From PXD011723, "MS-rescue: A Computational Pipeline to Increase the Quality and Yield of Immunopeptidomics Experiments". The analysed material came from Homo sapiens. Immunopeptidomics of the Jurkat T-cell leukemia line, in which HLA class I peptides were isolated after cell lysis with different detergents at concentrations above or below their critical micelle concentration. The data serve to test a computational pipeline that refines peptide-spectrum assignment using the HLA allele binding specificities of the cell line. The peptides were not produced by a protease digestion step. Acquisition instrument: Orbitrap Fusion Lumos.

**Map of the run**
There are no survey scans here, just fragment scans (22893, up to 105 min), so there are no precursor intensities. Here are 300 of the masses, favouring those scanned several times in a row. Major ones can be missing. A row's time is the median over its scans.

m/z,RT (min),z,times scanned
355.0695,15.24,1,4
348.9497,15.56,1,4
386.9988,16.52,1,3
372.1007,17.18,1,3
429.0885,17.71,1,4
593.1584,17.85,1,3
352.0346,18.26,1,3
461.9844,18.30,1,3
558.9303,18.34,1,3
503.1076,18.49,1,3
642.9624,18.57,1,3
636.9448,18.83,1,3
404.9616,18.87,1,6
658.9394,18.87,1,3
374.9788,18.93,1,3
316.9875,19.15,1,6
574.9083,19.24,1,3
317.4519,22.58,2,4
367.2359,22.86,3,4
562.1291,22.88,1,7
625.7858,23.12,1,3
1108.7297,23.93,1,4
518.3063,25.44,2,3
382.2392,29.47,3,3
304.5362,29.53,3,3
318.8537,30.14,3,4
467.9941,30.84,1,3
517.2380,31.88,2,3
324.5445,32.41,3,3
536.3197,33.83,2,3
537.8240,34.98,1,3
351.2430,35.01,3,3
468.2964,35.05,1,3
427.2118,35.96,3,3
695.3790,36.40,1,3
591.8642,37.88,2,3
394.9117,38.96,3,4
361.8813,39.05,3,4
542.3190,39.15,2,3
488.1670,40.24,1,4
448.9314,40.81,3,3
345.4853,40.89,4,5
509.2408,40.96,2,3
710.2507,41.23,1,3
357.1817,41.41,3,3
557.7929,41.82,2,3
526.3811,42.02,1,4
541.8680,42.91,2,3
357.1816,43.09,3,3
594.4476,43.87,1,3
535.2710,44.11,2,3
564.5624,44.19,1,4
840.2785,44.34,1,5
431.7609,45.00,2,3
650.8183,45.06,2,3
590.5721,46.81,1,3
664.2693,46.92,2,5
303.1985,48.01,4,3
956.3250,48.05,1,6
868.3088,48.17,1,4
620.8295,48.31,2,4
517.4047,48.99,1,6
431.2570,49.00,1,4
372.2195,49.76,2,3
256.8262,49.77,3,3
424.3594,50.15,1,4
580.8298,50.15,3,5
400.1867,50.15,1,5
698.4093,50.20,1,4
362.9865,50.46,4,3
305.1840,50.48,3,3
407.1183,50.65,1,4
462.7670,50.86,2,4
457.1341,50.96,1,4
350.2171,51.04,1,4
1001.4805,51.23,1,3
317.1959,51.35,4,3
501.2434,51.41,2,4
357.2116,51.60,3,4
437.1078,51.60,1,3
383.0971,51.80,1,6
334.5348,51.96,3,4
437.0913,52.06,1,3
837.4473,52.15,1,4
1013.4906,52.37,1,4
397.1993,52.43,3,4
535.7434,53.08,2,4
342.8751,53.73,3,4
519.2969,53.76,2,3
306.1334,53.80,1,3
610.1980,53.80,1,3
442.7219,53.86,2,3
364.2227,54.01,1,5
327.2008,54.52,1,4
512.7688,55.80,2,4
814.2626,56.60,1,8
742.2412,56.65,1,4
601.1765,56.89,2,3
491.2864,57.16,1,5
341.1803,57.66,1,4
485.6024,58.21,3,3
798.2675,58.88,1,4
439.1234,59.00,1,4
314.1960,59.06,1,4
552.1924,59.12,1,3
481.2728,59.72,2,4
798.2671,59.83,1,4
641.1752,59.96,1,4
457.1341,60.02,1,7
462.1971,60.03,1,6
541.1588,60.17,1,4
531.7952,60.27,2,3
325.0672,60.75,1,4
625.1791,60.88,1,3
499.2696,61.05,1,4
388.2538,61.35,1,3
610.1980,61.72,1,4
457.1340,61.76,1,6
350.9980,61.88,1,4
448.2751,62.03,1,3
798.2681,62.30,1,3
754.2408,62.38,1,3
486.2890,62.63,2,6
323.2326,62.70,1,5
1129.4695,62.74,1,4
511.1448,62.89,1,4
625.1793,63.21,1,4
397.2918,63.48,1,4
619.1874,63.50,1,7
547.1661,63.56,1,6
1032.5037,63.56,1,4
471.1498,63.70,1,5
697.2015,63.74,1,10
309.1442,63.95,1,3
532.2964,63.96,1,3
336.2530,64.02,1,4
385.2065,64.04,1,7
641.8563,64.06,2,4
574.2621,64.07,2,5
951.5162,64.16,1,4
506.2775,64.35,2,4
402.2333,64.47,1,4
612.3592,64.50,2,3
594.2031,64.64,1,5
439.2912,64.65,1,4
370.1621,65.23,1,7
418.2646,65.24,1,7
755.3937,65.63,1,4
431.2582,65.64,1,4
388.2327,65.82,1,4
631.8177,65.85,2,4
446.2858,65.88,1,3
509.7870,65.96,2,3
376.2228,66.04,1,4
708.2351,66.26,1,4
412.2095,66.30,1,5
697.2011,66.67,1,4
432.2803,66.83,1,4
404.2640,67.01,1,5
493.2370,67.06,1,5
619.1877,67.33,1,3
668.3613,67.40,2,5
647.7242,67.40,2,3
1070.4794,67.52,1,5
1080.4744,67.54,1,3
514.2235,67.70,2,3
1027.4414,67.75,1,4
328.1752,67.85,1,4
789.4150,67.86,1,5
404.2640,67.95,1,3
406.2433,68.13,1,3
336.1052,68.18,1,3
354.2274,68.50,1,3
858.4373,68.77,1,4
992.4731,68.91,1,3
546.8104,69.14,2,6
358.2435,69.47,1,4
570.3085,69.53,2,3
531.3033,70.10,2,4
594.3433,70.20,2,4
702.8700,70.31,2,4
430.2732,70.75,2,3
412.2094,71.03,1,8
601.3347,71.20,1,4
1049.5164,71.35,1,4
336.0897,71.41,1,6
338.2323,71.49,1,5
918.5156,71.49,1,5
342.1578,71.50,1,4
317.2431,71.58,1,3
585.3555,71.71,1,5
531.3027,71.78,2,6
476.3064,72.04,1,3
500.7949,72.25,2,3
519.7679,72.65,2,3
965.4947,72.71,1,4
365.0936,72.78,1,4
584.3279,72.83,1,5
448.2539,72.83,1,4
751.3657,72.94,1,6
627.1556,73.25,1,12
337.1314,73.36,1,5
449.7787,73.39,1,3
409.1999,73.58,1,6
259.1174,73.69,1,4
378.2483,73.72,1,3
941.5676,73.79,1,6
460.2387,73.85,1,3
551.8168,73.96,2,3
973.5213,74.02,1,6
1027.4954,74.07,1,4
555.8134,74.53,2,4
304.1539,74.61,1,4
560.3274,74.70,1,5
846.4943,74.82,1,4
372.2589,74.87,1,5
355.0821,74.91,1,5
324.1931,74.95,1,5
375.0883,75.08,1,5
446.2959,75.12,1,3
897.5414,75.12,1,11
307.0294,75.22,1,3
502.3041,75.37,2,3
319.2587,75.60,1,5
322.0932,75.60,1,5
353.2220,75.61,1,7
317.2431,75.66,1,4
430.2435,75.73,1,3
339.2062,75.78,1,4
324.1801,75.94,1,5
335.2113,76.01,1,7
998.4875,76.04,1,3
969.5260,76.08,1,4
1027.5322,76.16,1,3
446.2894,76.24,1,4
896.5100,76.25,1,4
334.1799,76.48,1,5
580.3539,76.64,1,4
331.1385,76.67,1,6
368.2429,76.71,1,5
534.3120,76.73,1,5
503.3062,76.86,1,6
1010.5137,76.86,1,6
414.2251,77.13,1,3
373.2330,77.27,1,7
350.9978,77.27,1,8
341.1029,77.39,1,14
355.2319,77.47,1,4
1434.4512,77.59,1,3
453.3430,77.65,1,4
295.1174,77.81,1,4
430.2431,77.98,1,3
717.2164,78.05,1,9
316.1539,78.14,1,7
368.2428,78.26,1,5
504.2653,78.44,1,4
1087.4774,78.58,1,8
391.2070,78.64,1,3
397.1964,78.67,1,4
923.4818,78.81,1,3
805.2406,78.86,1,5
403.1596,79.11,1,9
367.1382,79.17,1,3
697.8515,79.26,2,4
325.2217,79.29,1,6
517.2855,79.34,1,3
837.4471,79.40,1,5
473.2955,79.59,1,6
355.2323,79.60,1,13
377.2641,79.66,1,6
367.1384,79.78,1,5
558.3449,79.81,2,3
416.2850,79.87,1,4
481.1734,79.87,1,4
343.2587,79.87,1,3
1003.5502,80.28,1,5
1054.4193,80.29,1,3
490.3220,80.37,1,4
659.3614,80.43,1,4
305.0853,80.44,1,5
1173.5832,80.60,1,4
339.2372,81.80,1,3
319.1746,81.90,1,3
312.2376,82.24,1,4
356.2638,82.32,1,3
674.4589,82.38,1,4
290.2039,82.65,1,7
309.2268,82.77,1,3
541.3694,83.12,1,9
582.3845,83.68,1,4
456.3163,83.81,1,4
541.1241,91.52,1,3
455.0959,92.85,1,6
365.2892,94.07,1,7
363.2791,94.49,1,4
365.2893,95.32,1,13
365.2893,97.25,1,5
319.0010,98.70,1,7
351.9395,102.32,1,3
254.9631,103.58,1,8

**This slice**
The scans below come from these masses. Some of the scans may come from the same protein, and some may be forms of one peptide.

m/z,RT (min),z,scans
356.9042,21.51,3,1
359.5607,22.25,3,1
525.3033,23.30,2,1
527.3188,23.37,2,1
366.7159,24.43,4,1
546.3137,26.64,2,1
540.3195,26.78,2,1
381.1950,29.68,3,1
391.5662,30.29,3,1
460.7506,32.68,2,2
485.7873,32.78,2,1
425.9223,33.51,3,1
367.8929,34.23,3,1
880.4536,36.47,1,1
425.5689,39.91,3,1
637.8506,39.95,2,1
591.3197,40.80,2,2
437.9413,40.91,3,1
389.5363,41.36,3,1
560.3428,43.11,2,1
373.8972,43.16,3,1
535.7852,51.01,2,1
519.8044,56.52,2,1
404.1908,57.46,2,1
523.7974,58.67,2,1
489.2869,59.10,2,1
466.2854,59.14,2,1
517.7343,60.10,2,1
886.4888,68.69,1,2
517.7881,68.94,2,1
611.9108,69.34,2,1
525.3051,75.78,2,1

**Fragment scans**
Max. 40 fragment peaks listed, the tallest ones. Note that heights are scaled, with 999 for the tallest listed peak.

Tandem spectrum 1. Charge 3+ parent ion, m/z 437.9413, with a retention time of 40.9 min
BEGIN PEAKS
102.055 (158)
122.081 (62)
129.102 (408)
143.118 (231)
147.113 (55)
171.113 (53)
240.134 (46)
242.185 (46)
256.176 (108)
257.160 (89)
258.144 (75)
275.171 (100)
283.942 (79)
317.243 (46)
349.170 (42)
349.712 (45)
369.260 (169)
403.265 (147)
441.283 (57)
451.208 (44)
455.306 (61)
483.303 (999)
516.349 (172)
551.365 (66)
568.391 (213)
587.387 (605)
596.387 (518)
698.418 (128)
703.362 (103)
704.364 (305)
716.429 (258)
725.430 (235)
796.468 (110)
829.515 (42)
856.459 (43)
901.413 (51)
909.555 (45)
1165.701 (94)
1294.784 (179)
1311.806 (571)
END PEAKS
Annotation: 147.113 (y(1) +K), 275.171 (y(2) +Q), 403.265 (y(3) +K), 516.349 (y(4) +L), 587.387 (y(5) +A), 716.429 (y(6) +E), 829.515 (y(7) +L), 256.176 (b(2) +RV), 369.260 (b(3) +L), 483.303 (b(4) +N), 596.387 (b(5) +L), 725.430 (b(6) +E), 796.468 (b(7) +A), 909.555 (b(8) +L), 1165.701 (b(10) +KQ), 129.102 (y(1)-H2O), 257.160 (y(2)-H2O), 258.144 (y(2)-NH3), 698.418 (y(6)-H2O), 349.712 (y(6)-H2O++), 455.306 (a(4)), 568.391 (a(5)), 1311.806 (precursor), 242.185 (internal LK), 441.283 (internal ALKQ), 102.055 (immonium E)
Best candidate: RVLNLEALKQK (prob. 99%)

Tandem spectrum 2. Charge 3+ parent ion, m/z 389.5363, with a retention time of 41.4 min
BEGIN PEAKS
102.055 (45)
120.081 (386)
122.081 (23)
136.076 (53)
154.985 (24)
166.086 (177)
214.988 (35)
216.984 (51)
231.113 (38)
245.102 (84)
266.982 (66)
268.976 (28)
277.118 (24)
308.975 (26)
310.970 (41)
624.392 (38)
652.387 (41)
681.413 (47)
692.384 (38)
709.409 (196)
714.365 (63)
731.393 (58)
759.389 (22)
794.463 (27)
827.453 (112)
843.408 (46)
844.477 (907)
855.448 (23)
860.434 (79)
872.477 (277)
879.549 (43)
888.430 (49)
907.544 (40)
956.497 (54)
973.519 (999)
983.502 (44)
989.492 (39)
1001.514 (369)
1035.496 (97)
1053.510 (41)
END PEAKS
Annotation: 166.086 (y(1) +F), 1053.510 (y(8)), 652.387 (b(5)), 709.409 (b(6) +G), 872.477 (b(7) +Y), 1001.514 (b(8) +E), 277.118 (y(2)-H2O), 1035.496 (y(8)-H2O), 692.384 (b(6)-NH3), 855.448 (b(7)-NH3), 983.502 (b(8)-H2O), 624.392 (a(5)), 681.413 (a(6)), 844.477 (a(7)), 973.519 (a(8)), 759.389 (internal PRREGY), 102.055 (immonium E), 120.081 (immonium F), 136.076 (immonium Y)
Best candidate: LPRREGYEF (prob. 95%)

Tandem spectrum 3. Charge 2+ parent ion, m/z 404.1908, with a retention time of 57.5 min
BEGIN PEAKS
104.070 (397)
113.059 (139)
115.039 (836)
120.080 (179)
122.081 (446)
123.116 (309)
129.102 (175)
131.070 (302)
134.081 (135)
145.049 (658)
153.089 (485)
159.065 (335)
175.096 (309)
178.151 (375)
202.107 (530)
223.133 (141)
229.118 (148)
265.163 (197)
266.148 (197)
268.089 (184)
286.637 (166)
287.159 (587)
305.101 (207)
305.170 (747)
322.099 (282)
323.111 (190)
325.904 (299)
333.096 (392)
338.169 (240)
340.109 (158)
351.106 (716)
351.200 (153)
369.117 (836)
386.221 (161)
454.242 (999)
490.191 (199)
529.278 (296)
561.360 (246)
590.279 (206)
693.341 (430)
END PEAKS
Annotation: no ion series assigned
Best candidate: no peptide assigned

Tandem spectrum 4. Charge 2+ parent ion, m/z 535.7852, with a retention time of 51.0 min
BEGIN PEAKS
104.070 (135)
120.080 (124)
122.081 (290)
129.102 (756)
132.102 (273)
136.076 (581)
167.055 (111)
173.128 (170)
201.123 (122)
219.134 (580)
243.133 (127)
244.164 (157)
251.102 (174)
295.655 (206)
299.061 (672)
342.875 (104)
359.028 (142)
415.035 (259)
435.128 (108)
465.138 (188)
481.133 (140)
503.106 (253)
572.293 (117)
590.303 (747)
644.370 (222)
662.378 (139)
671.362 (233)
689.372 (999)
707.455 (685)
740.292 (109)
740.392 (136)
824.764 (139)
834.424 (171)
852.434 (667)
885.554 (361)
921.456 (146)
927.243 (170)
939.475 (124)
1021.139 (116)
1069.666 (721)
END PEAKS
Annotation: 132.102 (y(1) +L), 219.134 (y(2) +S), 590.303 (b(5)), 295.655 (b(5)++), 689.372 (b(6) +V), 852.434 (b(7) +Y), 939.475 (b(8) +S), 201.123 (y(2)-H2O), 572.293 (b(5)-H2O), 671.362 (b(6)-H2O), 834.424 (b(7)-H2O), 921.456 (b(8)-H2O), 251.102 (internal YS), 136.076 (immonium Y)
Best candidate: HPVQQVYSL (prob. 99%)

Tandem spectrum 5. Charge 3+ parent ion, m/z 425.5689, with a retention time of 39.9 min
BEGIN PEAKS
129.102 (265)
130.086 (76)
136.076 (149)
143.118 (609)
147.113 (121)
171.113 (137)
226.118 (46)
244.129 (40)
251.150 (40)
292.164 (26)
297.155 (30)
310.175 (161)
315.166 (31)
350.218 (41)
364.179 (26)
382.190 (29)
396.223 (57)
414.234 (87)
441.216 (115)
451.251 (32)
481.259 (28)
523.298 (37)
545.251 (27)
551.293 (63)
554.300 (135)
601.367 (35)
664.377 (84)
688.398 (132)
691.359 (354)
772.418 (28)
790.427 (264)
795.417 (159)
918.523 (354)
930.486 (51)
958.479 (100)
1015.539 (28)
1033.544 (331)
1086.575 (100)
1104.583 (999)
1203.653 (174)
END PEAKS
Annotation: 147.113 (y(1) +K), 310.175 (y(2) +Y), 441.216 (y(3) +M), 554.300 (y(4) +L), 691.359 (y(5) +H), 790.427 (y(6) +V), 918.523 (y(7) +K), 1033.544 (y(8) +D), 1104.583 (y(9) +A), 1203.653 (y(10) +V), 171.113 (b(2) +AV), 129.102 (y(1)-H2O), 130.086 (y(1)-NH3), 292.164 (y(2)-H2O), 451.251 (y(7)-NH3++), 1015.539 (y(8)-H2O), 1086.575 (y(9)-H2O), 143.118 (a(2)), 244.129 (internal DK), 251.150 (internal HL), 315.166 (internal ADK), 350.218 (internal VHL), 382.190 (internal HLM), 414.234 (internal VADK), 481.259 (internal VHLM), 545.251 (internal HLMY), 136.076 (immonium Y)
Best candidate: AVADKVHLMYK (prob. 99%)

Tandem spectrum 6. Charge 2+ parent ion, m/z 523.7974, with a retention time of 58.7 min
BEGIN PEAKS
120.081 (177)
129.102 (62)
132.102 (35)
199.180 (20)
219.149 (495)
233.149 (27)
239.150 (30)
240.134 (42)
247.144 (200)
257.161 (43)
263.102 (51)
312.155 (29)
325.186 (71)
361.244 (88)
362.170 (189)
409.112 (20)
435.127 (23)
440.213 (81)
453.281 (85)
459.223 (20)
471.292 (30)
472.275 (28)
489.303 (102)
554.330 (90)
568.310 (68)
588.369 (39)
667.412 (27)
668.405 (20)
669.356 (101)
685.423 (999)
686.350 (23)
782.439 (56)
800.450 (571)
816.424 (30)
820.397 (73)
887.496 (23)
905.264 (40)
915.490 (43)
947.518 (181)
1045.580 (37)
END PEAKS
Annotation: 132.102 (y(1) +L), 233.149 (y(2) +T), 361.244 (y(3) +K), 489.303 (y(4) +Q), 588.369 (y(5) +V), 685.423 (y(6) +P), 800.450 (y(7) +D), 947.518 (y(8) +F), 247.144 (b(2) +VF), 362.170 (b(3) +D), 459.223 (b(4) +P), 686.350 (b(6) +VQ), 915.490 (b(8) +KT), 471.292 (y(4)-H2O), 472.275 (y(4)-NH3), 667.412 (y(6)-H2O), 782.439 (y(7)-H2O), 219.149 (a(2)), 887.496 (a(8)), 257.161 (internal QK), 263.102 (internal FD), 312.155 (internal DPV), 325.186 (internal PVQ), 440.213 (internal DPVQ), 453.281 (internal PVQK), 554.330 (internal PVQKT), 120.081 (immonium F)
Best candidate: VFDPVQKTL (prob. 99%)

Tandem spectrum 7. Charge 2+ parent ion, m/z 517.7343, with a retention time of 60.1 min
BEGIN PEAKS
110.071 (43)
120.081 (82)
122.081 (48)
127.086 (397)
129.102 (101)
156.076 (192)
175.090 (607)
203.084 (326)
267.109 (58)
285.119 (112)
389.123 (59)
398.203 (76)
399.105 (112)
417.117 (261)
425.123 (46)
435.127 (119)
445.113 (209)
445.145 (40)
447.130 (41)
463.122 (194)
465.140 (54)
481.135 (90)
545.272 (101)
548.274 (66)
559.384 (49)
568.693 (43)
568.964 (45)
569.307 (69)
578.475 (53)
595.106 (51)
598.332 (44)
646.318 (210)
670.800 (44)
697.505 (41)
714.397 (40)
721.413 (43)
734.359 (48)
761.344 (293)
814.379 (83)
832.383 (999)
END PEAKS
Annotation: 156.076 (y(1) +H), 285.119 (y(2) +E), 398.203 (y(3) +L), 545.272 (y(4) +F), 646.318 (y(5) +T), 761.344 (y(6) +D), 832.383 (y(7) +A), 203.084 (b(2) +AM), 267.109 (y(2)-H2O), 814.379 (y(7)-H2O), 175.090 (a(2)), 110.071 (immonium H), 120.081 (immonium F)
Best candidate: AMADTFLEH (prob. 99%)

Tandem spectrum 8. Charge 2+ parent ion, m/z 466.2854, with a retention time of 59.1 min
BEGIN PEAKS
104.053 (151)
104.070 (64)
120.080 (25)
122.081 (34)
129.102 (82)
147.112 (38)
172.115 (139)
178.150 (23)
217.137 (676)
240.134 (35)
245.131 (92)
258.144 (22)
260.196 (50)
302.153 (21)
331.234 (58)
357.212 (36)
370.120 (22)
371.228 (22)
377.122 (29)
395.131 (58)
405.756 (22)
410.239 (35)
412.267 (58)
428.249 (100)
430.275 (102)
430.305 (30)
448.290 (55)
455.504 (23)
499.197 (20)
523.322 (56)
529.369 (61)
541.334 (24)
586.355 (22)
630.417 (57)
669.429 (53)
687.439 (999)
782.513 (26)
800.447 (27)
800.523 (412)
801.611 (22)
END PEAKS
Annotation: 147.112 (y(1) +K), 260.196 (y(2) +I), 430.305 (y(4) +LG), 529.369 (y(5) +V), 630.417 (y(6) +T), 687.439 (y(7) +G), 245.131 (b(2) +IM), 302.153 (b(3) +G), 129.102 (y(1)-H2O), 669.429 (y(7)-H2O), 217.137 (a(2)), 240.134 (internal GTV-H2O), 258.144 (internal GTV), 371.228 (internal GTVL), 104.053 (immonium M)
Best candidate: IMGTVLGIK (prob. 95%)

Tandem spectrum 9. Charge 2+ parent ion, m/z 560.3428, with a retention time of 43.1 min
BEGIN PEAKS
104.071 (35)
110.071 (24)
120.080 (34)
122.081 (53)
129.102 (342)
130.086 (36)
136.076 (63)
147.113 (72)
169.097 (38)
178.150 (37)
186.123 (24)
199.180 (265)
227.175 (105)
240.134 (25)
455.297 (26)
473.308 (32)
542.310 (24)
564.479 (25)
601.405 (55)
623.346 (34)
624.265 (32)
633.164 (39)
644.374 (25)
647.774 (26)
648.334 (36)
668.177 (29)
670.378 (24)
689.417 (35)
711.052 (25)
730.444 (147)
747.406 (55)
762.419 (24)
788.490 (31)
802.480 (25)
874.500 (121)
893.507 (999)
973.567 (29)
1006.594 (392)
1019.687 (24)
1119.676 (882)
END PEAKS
Annotation: 147.113 (y(1) +K), 473.308 (y(4) +NLV), 601.405 (y(5) +K), 730.444 (y(6) +E), 893.507 (y(7) +Y), 1006.594 (y(8) +L), 227.175 (b(2) +LL), 874.500 (b(7)), 973.567 (b(8) +V), 129.102 (y(1)-H2O), 130.086 (y(1)-NH3), 455.297 (y(4)-H2O), 199.180 (a(2)), 1119.676 (precursor), 136.076 (immonium Y)
Best candidate: LLYEKNLVK (prob. 99%)

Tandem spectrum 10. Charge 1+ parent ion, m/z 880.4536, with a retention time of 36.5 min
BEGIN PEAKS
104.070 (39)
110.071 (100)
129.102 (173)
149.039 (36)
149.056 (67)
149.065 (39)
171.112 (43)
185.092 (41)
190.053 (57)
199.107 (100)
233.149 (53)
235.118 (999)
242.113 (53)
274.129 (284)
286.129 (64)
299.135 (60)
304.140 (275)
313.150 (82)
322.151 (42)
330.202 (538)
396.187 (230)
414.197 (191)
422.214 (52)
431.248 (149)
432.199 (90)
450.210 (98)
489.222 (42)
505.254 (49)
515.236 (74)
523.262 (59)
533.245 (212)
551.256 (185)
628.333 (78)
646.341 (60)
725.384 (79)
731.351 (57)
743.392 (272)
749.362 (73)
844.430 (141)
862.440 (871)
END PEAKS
Annotation: 233.149 (y(2) +TL), 330.202 (y(3) +P), 431.248 (y(4) +T), 646.341 (y(7) +SGA), 743.392 (y(8) +P), 235.118 (b(2) +HP), 322.151 (b(3) +S), 450.210 (b(5) +GA), 551.256 (b(6) +T), 749.362 (b(8) +PT), 628.333 (y(7)-H2O), 725.384 (y(8)-H2O), 432.199 (b(5)-H2O), 533.245 (b(6)-H2O), 731.351 (b(8)-H2O), 422.214 (a(5)), 523.262 (a(6)), 862.440 (precursor-H2O), 171.112 (internal TP-CO), 185.092 (internal PS), 199.107 (internal TP), 242.113 (internal PSG), 313.150 (internal PSGA), 414.197 (internal PSGAT), 110.071 (immonium H)
Best candidate: HPSGATPTL (prob. 99%)

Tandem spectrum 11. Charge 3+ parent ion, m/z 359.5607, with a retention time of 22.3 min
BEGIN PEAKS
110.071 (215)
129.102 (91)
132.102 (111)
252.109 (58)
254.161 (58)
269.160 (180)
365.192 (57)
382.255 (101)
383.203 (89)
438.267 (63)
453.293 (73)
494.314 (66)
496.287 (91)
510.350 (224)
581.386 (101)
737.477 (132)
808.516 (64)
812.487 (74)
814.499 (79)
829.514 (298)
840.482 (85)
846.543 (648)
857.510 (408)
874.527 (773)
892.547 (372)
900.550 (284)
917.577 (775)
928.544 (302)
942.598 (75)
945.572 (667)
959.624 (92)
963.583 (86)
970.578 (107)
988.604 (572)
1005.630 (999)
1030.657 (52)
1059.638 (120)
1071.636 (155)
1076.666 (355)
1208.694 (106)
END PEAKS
Annotation: 132.102 (y(1) +L), 269.160 (y(2) +H), 383.203 (y(3) +N), 496.287 (y(4) +L), 1005.630 (y(8)), 453.293 (b(4)), 581.386 (b(5) +K), 808.516 (b(7) +LN), 945.572 (b(8) +H), 365.192 (y(3)-H2O), 988.604 (y(8)-NH3), 928.544 (b(8)-NH3), 917.577 (a(8)), 1076.666 (precursor), 382.255 (internal PRK), 510.350 (internal PRKK), 737.477 (internal PRKKLN), 110.071 (immonium H)
Best candidate: APRKKLNHL (prob. 99%)

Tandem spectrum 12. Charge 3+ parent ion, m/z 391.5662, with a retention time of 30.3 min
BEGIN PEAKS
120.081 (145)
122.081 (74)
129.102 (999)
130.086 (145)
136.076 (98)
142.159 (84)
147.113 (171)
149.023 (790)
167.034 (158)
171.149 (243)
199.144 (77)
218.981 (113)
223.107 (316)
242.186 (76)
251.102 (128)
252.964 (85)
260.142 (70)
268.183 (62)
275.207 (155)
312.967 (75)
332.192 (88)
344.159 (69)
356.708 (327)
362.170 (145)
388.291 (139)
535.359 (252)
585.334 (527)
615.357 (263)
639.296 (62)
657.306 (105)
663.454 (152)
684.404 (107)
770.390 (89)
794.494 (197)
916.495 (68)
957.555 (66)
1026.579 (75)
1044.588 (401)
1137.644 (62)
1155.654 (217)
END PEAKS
Annotation: 147.113 (y(1) +K), 275.207 (y(2) +K), 388.291 (y(3) +L), 535.359 (y(4) +F), 268.183 (y(4)++), 663.454 (y(5) +K), 794.494 (y(6) +M), 957.555 (y(7) +Y), 1044.588 (y(8) +S), 1026.579 (b(8)), 129.102 (y(1)-H2O), 130.086 (y(1)-NH3), 362.170 (b(3)-NH3), 120.081 (immonium F), 136.076 (immonium Y)
Best candidate: KSYMKFLKK (prob. 99%)

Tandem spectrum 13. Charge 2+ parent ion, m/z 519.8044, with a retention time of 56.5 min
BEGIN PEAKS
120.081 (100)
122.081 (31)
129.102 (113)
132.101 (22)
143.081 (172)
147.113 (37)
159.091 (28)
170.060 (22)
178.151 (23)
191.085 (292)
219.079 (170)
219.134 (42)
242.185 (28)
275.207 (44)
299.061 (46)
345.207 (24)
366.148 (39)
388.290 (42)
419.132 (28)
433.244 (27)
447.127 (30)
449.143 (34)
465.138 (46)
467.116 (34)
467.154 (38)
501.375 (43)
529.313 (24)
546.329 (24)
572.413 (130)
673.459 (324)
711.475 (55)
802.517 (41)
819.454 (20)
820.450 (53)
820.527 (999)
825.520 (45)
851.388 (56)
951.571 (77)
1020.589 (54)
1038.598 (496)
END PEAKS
Annotation: 147.113 (y(1) +K), 275.207 (y(2) +K), 388.290 (y(3) +L), 501.375 (y(4) +I), 572.413 (y(5) +A), 673.459 (y(6) +T), 820.527 (y(7) +F), 951.571 (y(8) +M), 219.079 (b(2) +SM), 366.148 (b(3) +F), 129.102 (y(1)-H2O), 802.517 (y(7)-H2O), 191.085 (a(2)), 1038.598 (precursor), 242.185 (internal LK), 433.244 (internal FTAI), 120.081 (immonium F)
Best candidate: SMFTAILKK (prob. 99%)

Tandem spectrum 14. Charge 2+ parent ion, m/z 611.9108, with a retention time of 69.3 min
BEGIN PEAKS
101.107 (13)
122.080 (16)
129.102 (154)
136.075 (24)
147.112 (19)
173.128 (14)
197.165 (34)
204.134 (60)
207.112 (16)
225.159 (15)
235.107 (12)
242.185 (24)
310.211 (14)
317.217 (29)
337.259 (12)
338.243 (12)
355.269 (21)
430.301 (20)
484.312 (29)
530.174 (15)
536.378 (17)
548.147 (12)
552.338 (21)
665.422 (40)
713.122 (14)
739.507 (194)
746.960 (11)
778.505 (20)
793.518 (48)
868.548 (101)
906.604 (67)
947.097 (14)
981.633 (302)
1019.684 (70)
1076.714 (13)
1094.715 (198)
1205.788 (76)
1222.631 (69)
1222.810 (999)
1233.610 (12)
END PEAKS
Annotation: 147.112 (y(1) +K), 204.134 (y(2) +G), 317.217 (y(3) +L), 430.301 (y(4) +L), 739.507 (y(7) +PVL), 868.548 (y(8) +E), 981.633 (y(9) +L), 1094.715 (y(10) +L), 242.185 (b(2) +KL), 355.269 (b(3) +L), 484.312 (b(4) +E), 793.518 (b(7) +PVL), 906.604 (b(8) +L), 1019.684 (b(9) +L), 1076.714 (b(10) +G), 129.102 (y(1)-H2O), 225.159 (b(2)-NH3), 337.259 (b(3)-H2O), 338.243 (b(3)-NH3), 101.107 (a(1)), 1222.810 (precursor), 310.211 (internal PVL), 536.378 (internal PVLLL)
Best candidate: KLLEPVLLLGK (prob. 99%)

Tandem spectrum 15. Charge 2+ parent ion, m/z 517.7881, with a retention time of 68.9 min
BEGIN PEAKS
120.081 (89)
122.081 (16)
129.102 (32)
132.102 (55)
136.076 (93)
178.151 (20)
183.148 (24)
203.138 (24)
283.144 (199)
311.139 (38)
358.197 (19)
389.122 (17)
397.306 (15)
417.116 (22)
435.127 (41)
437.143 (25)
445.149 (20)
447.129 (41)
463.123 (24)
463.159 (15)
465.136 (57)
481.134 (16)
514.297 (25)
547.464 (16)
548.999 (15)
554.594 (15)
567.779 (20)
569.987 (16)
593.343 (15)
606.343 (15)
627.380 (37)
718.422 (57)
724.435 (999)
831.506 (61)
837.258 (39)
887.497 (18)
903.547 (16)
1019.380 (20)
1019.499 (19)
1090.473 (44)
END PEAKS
Annotation: 132.102 (y(1) +L), 358.197 (y(3) +PE), 514.297 (y(4) +R), 627.380 (y(5) +L), 724.435 (y(6) +P), 887.497 (y(7) +Y), 311.139 (b(2) +FY), 283.144 (a(2)), 593.343 (internal PLRPE), 120.081 (immonium F), 136.076 (immonium Y)
Best candidate: FYPLRPEL (prob. 99%)

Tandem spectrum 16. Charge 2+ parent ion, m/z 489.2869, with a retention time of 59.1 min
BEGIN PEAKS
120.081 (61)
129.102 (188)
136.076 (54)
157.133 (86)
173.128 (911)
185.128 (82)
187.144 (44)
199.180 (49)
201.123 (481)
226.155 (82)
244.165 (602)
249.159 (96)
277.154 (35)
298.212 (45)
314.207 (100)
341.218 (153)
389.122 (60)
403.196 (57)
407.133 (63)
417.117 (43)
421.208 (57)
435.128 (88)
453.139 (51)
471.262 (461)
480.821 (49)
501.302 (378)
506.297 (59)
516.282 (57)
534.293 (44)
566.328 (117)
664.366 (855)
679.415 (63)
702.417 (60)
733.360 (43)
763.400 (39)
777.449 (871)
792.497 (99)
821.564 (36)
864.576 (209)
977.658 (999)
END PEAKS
Annotation: 244.165 (y(2) +PK), 501.302 (y(5) +GSI), 664.366 (y(6) +Y), 777.449 (y(7) +L), 201.123 (b(2) +SL), 314.207 (b(3) +L), 534.293 (b(5) +YG), 129.102 (y(1)-H2O), 226.155 (y(2)-H2O), 516.282 (b(5)-H2O), 173.128 (a(2)), 506.297 (a(5)), 249.159 (internal LY-CO), 277.154 (internal LY), 421.208 (internal LYGS), 136.076 (immonium Y)
Best candidate: SLLYGSIPK (prob. 99%)

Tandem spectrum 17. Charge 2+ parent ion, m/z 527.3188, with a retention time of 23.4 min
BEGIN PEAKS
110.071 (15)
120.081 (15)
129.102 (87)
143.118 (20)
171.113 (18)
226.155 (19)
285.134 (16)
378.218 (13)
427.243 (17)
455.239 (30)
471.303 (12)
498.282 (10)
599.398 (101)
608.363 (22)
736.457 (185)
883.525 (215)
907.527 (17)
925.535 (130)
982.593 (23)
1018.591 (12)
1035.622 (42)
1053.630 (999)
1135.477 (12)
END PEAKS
Annotation: 599.398 (y(5)), 736.457 (y(6) +H), 883.525 (y(7) +F), 982.593 (y(8) +V), 171.113 (b(2) +AV), 455.239 (b(4) +FH), 907.527 (b(8)), 129.102 (y(1)-H2O), 143.118 (a(2)), 427.243 (a(4)), 1053.630 (precursor), 110.071 (immonium H), 120.081 (immonium F)
Best candidate: AVFHAPKRK (prob. 99%)

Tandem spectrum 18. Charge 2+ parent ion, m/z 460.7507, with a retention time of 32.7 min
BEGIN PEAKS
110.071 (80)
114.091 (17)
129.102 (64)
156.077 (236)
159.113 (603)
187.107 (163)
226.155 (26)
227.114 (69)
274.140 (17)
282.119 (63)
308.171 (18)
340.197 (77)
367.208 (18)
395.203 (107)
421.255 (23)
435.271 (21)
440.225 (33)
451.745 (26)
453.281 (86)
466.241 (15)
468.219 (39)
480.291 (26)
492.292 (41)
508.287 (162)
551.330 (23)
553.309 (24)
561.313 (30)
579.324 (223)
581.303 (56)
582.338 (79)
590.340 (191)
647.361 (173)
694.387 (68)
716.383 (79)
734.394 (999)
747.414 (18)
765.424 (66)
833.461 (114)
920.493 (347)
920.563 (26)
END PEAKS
Annotation: 156.077 (y(1) +H), 227.114 (y(2) +A), 340.197 (y(3) +L), 453.281 (y(4) +L), 590.340 (y(5) +H), 647.361 (y(6) +G), 734.394 (y(7) +S), 833.461 (y(8) +V), 187.107 (b(2) +SV), 274.140 (b(3) +S), 468.219 (b(5) +GH), 581.303 (b(6) +L), 694.387 (b(7) +L), 765.424 (b(8) +A), 435.271 (y(4)-H2O), 716.383 (y(7)-H2O), 747.414 (b(8)-H2O), 159.113 (a(2)), 440.225 (a(5)), 553.309 (a(6)), 451.745 (precursor-H2O++), 920.493 (precursor), 282.119 (internal SGH), 308.171 (internal GHL), 395.203 (internal SGHL), 421.255 (internal GHLL), 110.071 (immonium H)
Best candidate: SVSGHLLAH (prob. 99%)

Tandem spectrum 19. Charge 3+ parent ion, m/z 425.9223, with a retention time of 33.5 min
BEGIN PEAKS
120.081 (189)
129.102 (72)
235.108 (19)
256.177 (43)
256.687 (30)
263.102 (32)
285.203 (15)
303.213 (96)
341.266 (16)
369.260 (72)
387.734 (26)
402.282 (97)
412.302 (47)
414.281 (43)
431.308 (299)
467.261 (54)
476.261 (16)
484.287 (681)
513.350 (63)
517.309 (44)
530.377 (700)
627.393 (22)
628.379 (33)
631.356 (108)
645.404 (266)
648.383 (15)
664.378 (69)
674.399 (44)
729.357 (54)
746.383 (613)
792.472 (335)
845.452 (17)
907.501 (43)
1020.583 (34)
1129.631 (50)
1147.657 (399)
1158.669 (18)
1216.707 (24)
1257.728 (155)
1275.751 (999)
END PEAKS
Annotation: 303.213 (y(2) +RK), 431.308 (y(3) +K), 530.377 (y(4) +V), 645.404 (y(5) +D), 792.472 (y(6) +F), 907.501 (y(7) +D), 1020.583 (y(8) +L), 256.177 (b(2) +RV), 369.260 (b(3) +L), 484.287 (b(4) +D), 631.356 (b(5) +F), 746.383 (b(6) +D), 845.452 (b(7) +V), 129.102 (y(1)-H2O), 285.203 (y(2)-H2O), 414.281 (y(3)-NH3), 513.350 (y(4)-NH3), 627.393 (y(5)-H2O), 628.379 (y(5)-NH3), 387.734 (y(6)-H2O++), 120.081 (b(2)-NH3++), 467.261 (b(4)-NH3), 729.357 (b(6)-NH3), 341.266 (a(3)), 1275.751 (precursor), 235.108 (internal DF-CO), 263.102 (internal DF)
Best candidate: RVLDFDVKRK (prob. 99%)

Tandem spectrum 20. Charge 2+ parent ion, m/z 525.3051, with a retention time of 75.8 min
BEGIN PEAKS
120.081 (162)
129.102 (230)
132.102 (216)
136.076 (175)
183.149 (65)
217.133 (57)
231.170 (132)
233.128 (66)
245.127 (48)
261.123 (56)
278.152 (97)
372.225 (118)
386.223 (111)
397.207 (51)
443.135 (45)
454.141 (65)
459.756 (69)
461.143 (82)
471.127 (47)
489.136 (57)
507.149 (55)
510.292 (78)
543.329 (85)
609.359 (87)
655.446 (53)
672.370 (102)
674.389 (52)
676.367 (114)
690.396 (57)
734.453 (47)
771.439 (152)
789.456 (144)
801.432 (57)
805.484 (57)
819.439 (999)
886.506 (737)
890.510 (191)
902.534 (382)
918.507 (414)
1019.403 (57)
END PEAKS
Annotation: 132.102 (y(1) +L), 231.170 (y(2) +V), 805.484 (y(7)), 902.534 (y(8) +P), 245.127 (b(2) +FP), 690.396 (b(6)), 819.439 (b(7) +E), 918.507 (b(8) +V), 459.756 (b(8)++), 801.432 (b(7)-H2O), 217.133 (a(2)), 890.510 (a(8)), 543.329 (internal PAKFV), 672.370 (internal PAKFVE), 120.081 (immonium F)
Best candidate: FPAKFVEVL (prob. 99%)

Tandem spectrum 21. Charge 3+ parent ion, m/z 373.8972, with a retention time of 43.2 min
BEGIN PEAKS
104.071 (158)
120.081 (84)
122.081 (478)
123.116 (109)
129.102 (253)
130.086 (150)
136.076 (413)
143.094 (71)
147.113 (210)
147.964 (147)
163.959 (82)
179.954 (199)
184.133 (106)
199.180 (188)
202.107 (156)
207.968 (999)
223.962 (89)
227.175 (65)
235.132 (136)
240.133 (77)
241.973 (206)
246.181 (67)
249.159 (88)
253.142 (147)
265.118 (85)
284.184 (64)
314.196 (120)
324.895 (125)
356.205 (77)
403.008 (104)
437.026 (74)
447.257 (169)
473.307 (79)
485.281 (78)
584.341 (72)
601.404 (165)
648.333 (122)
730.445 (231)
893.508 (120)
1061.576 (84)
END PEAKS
The same neutral mass as scan 9, in a different charge state and at about the same time. Recurring here: that scan's b(2), y(1), y(4), y(5), y(6) and y(7).
Annotation: 147.113 (y(1) +K), 246.181 (y(2) +V), 473.307 (y(4) +NL), 601.404 (y(5) +K), 730.445 (y(6) +E), 893.508 (y(7) +Y), 447.257 (y(7)++), 227.175 (b(2) +LL), 129.102 (y(1)-H2O), 130.086 (y(1)-NH3), 199.180 (a(2)), 136.076 (immonium Y)
Best candidate: LLYEKNLVK (prob. 99%)

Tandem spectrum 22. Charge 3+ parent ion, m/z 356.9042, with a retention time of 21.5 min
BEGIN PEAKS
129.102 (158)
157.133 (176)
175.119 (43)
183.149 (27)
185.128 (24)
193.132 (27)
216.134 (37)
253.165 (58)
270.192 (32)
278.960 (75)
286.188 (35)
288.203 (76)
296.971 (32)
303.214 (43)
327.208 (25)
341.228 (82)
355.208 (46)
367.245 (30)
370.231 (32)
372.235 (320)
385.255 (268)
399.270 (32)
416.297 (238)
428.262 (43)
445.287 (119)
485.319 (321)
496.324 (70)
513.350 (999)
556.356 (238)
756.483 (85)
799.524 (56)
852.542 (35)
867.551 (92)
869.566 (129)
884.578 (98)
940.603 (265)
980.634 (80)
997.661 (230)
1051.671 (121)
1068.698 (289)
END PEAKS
Annotation: 303.214 (y(2) +RK), 416.297 (y(3) +L), 513.350 (y(4) +P), 884.578 (y(7) +RSK), 997.661 (y(8) +I), 185.128 (b(2) +AI), 341.228 (b(3) +R), 428.262 (b(4) +S), 556.356 (b(5) +K), 327.208 (b(6)++ +P), 129.102 (y(1)-H2O), 286.188 (y(2)-NH3), 399.270 (y(3)-NH3), 496.324 (y(4)-NH3), 867.551 (y(7)-NH3), 980.634 (y(8)-NH3), 157.133 (a(2)), 1068.698 (precursor), 216.134 (internal SK), 270.192 (internal IR), 367.245 (internal PLR), 372.235 (internal RSK), 485.319 (internal IRSK)
Best candidate: AIRSKPLRK (prob. 99%)

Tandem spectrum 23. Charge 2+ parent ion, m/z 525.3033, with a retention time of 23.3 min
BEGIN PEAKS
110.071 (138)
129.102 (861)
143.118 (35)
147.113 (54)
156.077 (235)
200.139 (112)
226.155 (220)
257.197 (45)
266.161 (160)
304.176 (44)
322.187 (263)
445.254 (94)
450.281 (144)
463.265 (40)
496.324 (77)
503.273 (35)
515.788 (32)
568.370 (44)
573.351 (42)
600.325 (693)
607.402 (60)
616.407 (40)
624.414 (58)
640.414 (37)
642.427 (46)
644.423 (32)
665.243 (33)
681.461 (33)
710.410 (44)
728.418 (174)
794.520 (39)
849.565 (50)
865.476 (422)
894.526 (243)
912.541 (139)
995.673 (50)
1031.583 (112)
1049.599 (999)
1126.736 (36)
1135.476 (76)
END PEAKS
Annotation: 156.077 (y(1) +H), 503.273 (y(4) +PLH), 600.325 (y(5) +P), 728.418 (y(6) +K), 865.476 (y(7) +H), 322.187 (b(3) +ALH), 450.281 (b(4) +K), 894.526 (b(8)), 304.176 (b(3)-H2O), 1049.599 (precursor), 445.254 (internal PPLH), 110.071 (immonium H)
Best candidate: ALHKPPLHH (prob. 99%)

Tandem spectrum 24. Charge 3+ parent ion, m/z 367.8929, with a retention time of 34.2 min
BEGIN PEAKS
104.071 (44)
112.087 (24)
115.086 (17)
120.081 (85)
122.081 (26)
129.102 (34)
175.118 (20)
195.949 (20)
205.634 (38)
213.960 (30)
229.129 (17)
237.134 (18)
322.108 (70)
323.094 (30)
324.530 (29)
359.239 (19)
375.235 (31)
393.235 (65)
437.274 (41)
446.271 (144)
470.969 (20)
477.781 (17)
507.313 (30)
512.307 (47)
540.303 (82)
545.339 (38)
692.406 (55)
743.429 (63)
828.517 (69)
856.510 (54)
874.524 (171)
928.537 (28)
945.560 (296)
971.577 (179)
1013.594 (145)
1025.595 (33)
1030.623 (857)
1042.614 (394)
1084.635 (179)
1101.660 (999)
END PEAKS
Annotation: 359.239 (y(3) +LRA), 446.271 (y(4) +S), 545.339 (y(5) +V), 692.406 (y(6) +F), 945.560 (y(8) +PR), 205.634 (b(3)++ +RPR), 743.429 (b(6) +FVS), 856.510 (b(7) +L), 229.129 (y(2)-NH3), 928.537 (y(8)-NH3), 237.134 (b(2)-NH3), 393.235 (b(3)-NH3), 540.303 (b(4)-NH3), 828.517 (a(7)), 1101.660 (precursor), 112.087 (immonium R-NH3), 120.081 (immonium F)
Best candidate: RPRFVSLRA (prob. 99%)

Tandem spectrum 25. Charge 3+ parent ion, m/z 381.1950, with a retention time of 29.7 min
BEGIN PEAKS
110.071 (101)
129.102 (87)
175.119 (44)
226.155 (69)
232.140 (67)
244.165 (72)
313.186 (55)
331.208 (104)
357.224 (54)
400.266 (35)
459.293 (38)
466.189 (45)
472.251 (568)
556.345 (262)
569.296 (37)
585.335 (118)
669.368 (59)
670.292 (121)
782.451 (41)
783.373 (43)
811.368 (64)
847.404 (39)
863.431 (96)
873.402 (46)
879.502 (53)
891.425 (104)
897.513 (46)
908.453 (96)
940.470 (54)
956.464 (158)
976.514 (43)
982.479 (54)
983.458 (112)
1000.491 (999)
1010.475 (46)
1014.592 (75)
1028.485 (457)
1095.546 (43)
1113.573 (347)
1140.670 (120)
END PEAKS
Annotation: no ion series assigned
Best candidate: none found
Part of the spectrum fits: RTVDLPKSPK (3+, m/z 380.90): 244.165 (y(2)), 357.224 (b(3)), 459.293 (y(4)), 472.251 (b(4)), 556.345 (y(5)), 585.335 (b(5)), 897.513 (b(8))

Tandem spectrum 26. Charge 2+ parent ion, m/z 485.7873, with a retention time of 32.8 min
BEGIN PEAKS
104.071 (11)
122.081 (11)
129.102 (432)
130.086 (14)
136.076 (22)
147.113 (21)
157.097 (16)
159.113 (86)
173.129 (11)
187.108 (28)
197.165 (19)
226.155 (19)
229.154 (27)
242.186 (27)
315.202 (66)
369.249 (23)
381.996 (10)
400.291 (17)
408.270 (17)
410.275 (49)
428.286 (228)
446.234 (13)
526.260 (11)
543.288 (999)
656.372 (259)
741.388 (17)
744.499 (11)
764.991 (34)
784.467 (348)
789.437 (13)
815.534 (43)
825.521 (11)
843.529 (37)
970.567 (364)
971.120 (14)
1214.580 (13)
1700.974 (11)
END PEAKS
Annotation: 543.288 (y(5)), 656.372 (y(6) +L), 784.467 (y(7) +K), 187.108 (b(2) +VS), 315.202 (b(3) +K), 428.286 (b(4) +L), 226.155 (y(2)-H2O), 526.260 (y(5)-NH3), 410.275 (b(4)-H2O), 159.113 (a(2)), 400.291 (a(4)), 970.567 (precursor), 242.186 (internal KL)
Best candidate: VSKLNQGKP (prob. 85%)

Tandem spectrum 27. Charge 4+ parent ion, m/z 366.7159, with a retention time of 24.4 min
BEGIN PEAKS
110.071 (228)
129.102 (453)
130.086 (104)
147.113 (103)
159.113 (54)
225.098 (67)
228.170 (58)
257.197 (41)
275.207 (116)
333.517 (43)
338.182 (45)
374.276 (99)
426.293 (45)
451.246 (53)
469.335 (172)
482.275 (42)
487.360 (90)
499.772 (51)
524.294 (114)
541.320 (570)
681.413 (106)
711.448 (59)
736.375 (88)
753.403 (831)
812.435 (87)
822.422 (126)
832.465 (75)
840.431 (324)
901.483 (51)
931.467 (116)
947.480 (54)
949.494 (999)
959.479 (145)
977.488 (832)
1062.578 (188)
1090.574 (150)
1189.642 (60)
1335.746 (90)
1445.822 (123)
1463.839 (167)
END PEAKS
Annotation: 147.113 (y(1) +K), 275.207 (y(2) +K), 374.276 (y(3) +V), 487.360 (y(4) +I), 711.448 (y(6) +SH), 426.293 (b(3) +RLR), 541.320 (b(4) +D), 753.403 (b(6) +PD), 840.431 (b(7) +S), 977.488 (b(8) +H), 1090.574 (b(9) +I), 1189.642 (b(10) +V), 129.102 (y(1)-H2O), 130.086 (y(1)-NH3), 257.197 (y(2)-H2O), 524.294 (b(4)-NH3), 736.375 (b(6)-NH3), 822.422 (b(7)-H2O), 959.479 (b(8)-H2O), 812.435 (a(7)), 949.494 (a(8)), 1062.578 (a(9)), 1463.839 (precursor), 225.098 (internal SH), 228.170 (internal VK), 338.182 (internal SHI), 482.275 (internal LRDP), 110.071 (immonium H)
Best candidate: RLRDPDSHIVKK (prob. 99%)

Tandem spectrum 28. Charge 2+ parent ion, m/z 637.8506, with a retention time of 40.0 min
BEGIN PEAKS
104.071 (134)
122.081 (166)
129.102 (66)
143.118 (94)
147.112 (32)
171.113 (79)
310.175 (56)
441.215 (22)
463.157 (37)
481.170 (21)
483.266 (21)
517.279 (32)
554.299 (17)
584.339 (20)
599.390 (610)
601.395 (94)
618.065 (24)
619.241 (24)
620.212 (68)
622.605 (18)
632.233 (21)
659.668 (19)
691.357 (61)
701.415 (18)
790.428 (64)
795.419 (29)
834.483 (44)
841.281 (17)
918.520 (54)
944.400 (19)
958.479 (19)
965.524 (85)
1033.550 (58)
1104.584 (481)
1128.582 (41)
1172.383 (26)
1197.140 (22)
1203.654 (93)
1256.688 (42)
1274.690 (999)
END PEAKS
Same neutral mass as scan 5, at another charge and at about the same time. The peaks in common include scan 5's y(3), y(4), y(5), y(6), y(7), y(8), y(9) and y(10).
Annotation: 147.112 (y(1) +K), 310.175 (y(2) +Y), 441.215 (y(3) +M), 554.299 (y(4) +L), 691.357 (y(5) +H), 790.428 (y(6) +V), 918.520 (y(7) +K), 1033.550 (y(8) +D), 517.279 (y(8)++), 1104.584 (y(9) +A), 1203.654 (y(10) +V), 171.113 (b(2) +AV), 584.339 (b(6)), 834.483 (b(8) +HL), 965.524 (b(9) +M), 483.266 (b(9)++), 1128.582 (b(10) +Y), 129.102 (y(1)-H2O), 143.118 (a(2)), 1274.690 (precursor)
Best candidate: AVADKVHLMYK (prob. 99%)

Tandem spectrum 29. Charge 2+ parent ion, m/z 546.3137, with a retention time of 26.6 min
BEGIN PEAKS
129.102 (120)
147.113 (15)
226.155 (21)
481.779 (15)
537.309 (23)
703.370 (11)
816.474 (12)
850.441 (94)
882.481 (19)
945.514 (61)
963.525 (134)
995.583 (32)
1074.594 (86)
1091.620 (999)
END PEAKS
Annotation: 147.113 (y(1) +K), 703.370 (y(6)), 850.441 (y(7) +F), 963.525 (y(8) +L), 816.474 (b(7)), 945.514 (b(8) +E), 129.102 (y(1)-H2O), 537.309 (precursor-H2O++), 1091.620 (precursor)
Best candidate: KLFERAAEK (prob. 95%)

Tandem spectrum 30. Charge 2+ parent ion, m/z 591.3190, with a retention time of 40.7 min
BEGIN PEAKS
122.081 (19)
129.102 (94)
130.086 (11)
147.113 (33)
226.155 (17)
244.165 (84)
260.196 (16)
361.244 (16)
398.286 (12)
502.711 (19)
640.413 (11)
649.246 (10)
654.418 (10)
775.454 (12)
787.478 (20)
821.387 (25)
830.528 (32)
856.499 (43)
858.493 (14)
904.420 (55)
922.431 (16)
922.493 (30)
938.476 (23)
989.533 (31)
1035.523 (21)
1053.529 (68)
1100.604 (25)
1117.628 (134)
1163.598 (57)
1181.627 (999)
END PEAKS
Annotation: 147.113 (y(1) +K), 260.196 (y(2) +I), 361.244 (y(3) +T), 775.454 (y(7)), 922.493 (y(8) +M[Oxidation]), 1053.529 (y(9) +M), 821.387 (b(7)), 922.431 (b(8) +T), 1035.523 (b(9) +I), 129.102 (y(1)-H2O), 130.086 (y(1)-NH3), 858.493 (y(8)-CH4SO), 989.533 (y(9)-CH4SO), 904.420 (b(8)-H2O), 1181.627 (precursor)
Best candidate: KMM[Oxidation]DVTVTIK (prob. 95%)

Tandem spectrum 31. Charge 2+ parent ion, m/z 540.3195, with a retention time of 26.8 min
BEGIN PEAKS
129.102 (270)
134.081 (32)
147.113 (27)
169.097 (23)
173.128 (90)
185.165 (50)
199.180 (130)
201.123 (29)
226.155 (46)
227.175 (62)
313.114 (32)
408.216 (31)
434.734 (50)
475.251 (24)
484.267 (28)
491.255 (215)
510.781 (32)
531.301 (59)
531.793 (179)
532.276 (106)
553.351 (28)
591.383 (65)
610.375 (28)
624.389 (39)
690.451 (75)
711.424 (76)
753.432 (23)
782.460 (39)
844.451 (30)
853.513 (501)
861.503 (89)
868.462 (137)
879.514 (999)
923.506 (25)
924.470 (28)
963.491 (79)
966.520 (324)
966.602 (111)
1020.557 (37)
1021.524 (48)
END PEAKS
Annotation: 147.113 (y(1) +K), 610.375 (y(5)), 711.424 (y(6) +T), 782.460 (y(7) +A), 879.514 (y(8) +P), 201.123 (b(2) +SL), 129.102 (y(1)-H2O), 861.503 (y(8)-H2O), 173.128 (a(2))
Best candidate: SLPATHIRGK (prob. 99%)

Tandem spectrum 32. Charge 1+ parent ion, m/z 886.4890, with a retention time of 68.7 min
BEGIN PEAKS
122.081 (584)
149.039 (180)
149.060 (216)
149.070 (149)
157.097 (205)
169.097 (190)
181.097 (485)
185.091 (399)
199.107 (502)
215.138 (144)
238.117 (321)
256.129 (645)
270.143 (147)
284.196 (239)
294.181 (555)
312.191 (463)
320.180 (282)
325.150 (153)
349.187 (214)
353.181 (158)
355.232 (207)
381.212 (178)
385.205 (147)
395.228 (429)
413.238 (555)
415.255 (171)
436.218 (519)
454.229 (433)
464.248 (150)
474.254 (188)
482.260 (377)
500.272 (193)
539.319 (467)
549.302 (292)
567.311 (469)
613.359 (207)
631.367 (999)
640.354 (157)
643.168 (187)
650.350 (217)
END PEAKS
Annotation: 320.180 (y(3) +TSL), 631.367 (y(6) +PTI), 185.091 (b(2) +SP), 256.129 (b(3) +A), 353.181 (b(4) +P), 454.229 (b(5) +T), 567.311 (b(6) +I), 415.255 (y(4)-H2O), 613.359 (y(6)-H2O), 436.218 (b(5)-H2O), 549.302 (b(6)-H2O), 650.350 (b(7)-H2O), 157.097 (a(2)), 539.319 (a(6)), 270.143 (internal APT), 294.181 (internal PTI-H2O), 312.191 (internal PTI), 413.238 (internal PTIT), 500.272 (internal PTITS)
Best candidate: SPAPTITSL (prob. 95%)

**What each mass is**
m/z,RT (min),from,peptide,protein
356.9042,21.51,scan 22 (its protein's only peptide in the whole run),AIRSKPLRK,SMG6 (rests on one peptide)
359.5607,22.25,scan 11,APRKKLNHL,NCAPG2
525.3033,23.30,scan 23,ALHKPPLHH,CPSF1
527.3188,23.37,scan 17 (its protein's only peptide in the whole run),AVFHAPKRK,TSEN2 (rests on one peptide)
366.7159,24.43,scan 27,RLRDPDSHIVKK,KIFBP
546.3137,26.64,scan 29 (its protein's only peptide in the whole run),KLFERAAEK,CCNF (rests on one peptide)
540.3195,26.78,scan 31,SLPATHIRGK,MTA2 (or a close relative)
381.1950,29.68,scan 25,unknown,-
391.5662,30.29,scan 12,KSYMKFLKK,PCM1
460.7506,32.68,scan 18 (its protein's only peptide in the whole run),SVSGHLLAH,TOP3A (rests on one peptide)
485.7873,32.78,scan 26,VSKLNQGKP,-
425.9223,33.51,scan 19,RVLDFDVKRK,HUWE1
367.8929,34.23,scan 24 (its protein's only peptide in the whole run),RPRFVSLRA,MRPL57 (rests on one peptide)
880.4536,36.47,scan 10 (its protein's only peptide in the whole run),HPSGATPTL,ARID1B (rests on one peptide)
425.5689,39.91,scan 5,AVADKVHLMYK,TRIM25
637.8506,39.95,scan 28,AVADKVHLMYK,TRIM25
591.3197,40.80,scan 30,KMM[Oxidation]DVTVTIK,NOMO1 (or a close relative)
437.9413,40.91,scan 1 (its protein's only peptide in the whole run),RVLNLEALKQK,DENND10 (or a close relative) (rests on one peptide)
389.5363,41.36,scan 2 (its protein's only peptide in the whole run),LPRREGYEF,ATPAF1 (rests on one peptide)
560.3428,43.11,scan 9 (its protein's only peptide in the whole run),LLYEKNLVK,ST6GAL1 (rests on one peptide)
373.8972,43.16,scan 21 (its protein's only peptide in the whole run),LLYEKNLVK,ST6GAL1 (rests on one peptide)
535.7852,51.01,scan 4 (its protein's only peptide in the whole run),HPVQQVYSL,UTY (rests on one peptide)
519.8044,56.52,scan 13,SMFTAILKK,LRBA
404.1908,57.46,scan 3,unknown,-
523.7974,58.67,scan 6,VFDPVQKTL,MTA2
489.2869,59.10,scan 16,SLLYGSIPK,SLC25A1
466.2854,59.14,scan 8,IMGTVLGIK,MAP3K4
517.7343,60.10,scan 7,AMADTFLEH,PKM (or a close relative)
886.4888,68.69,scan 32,SPAPTITSL,HUWE1
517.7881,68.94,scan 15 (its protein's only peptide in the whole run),FYPLRPEL,EDEM1 (rests on one peptide)
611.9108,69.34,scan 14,KLLEPVLLLGK,RPS16
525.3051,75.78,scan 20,FPAKFVEVL,SGSM3

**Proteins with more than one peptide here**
- Scans 6 and 31: 2 peptides of Metastasis-associated protein MTA2 (MTA2, O94776). These scans cover residues 96-105 and 132-140 of its 668 residues. 1 of the peptides could also come from a close relative.
- Scans 19 and 32: 2 peptides of E3 ubiquitin-protein ligase HUWE1 (HUWE1, Q7Z6Z7). These scans cover residues 2826-2834 and 3990-3999 of its 4374 residues.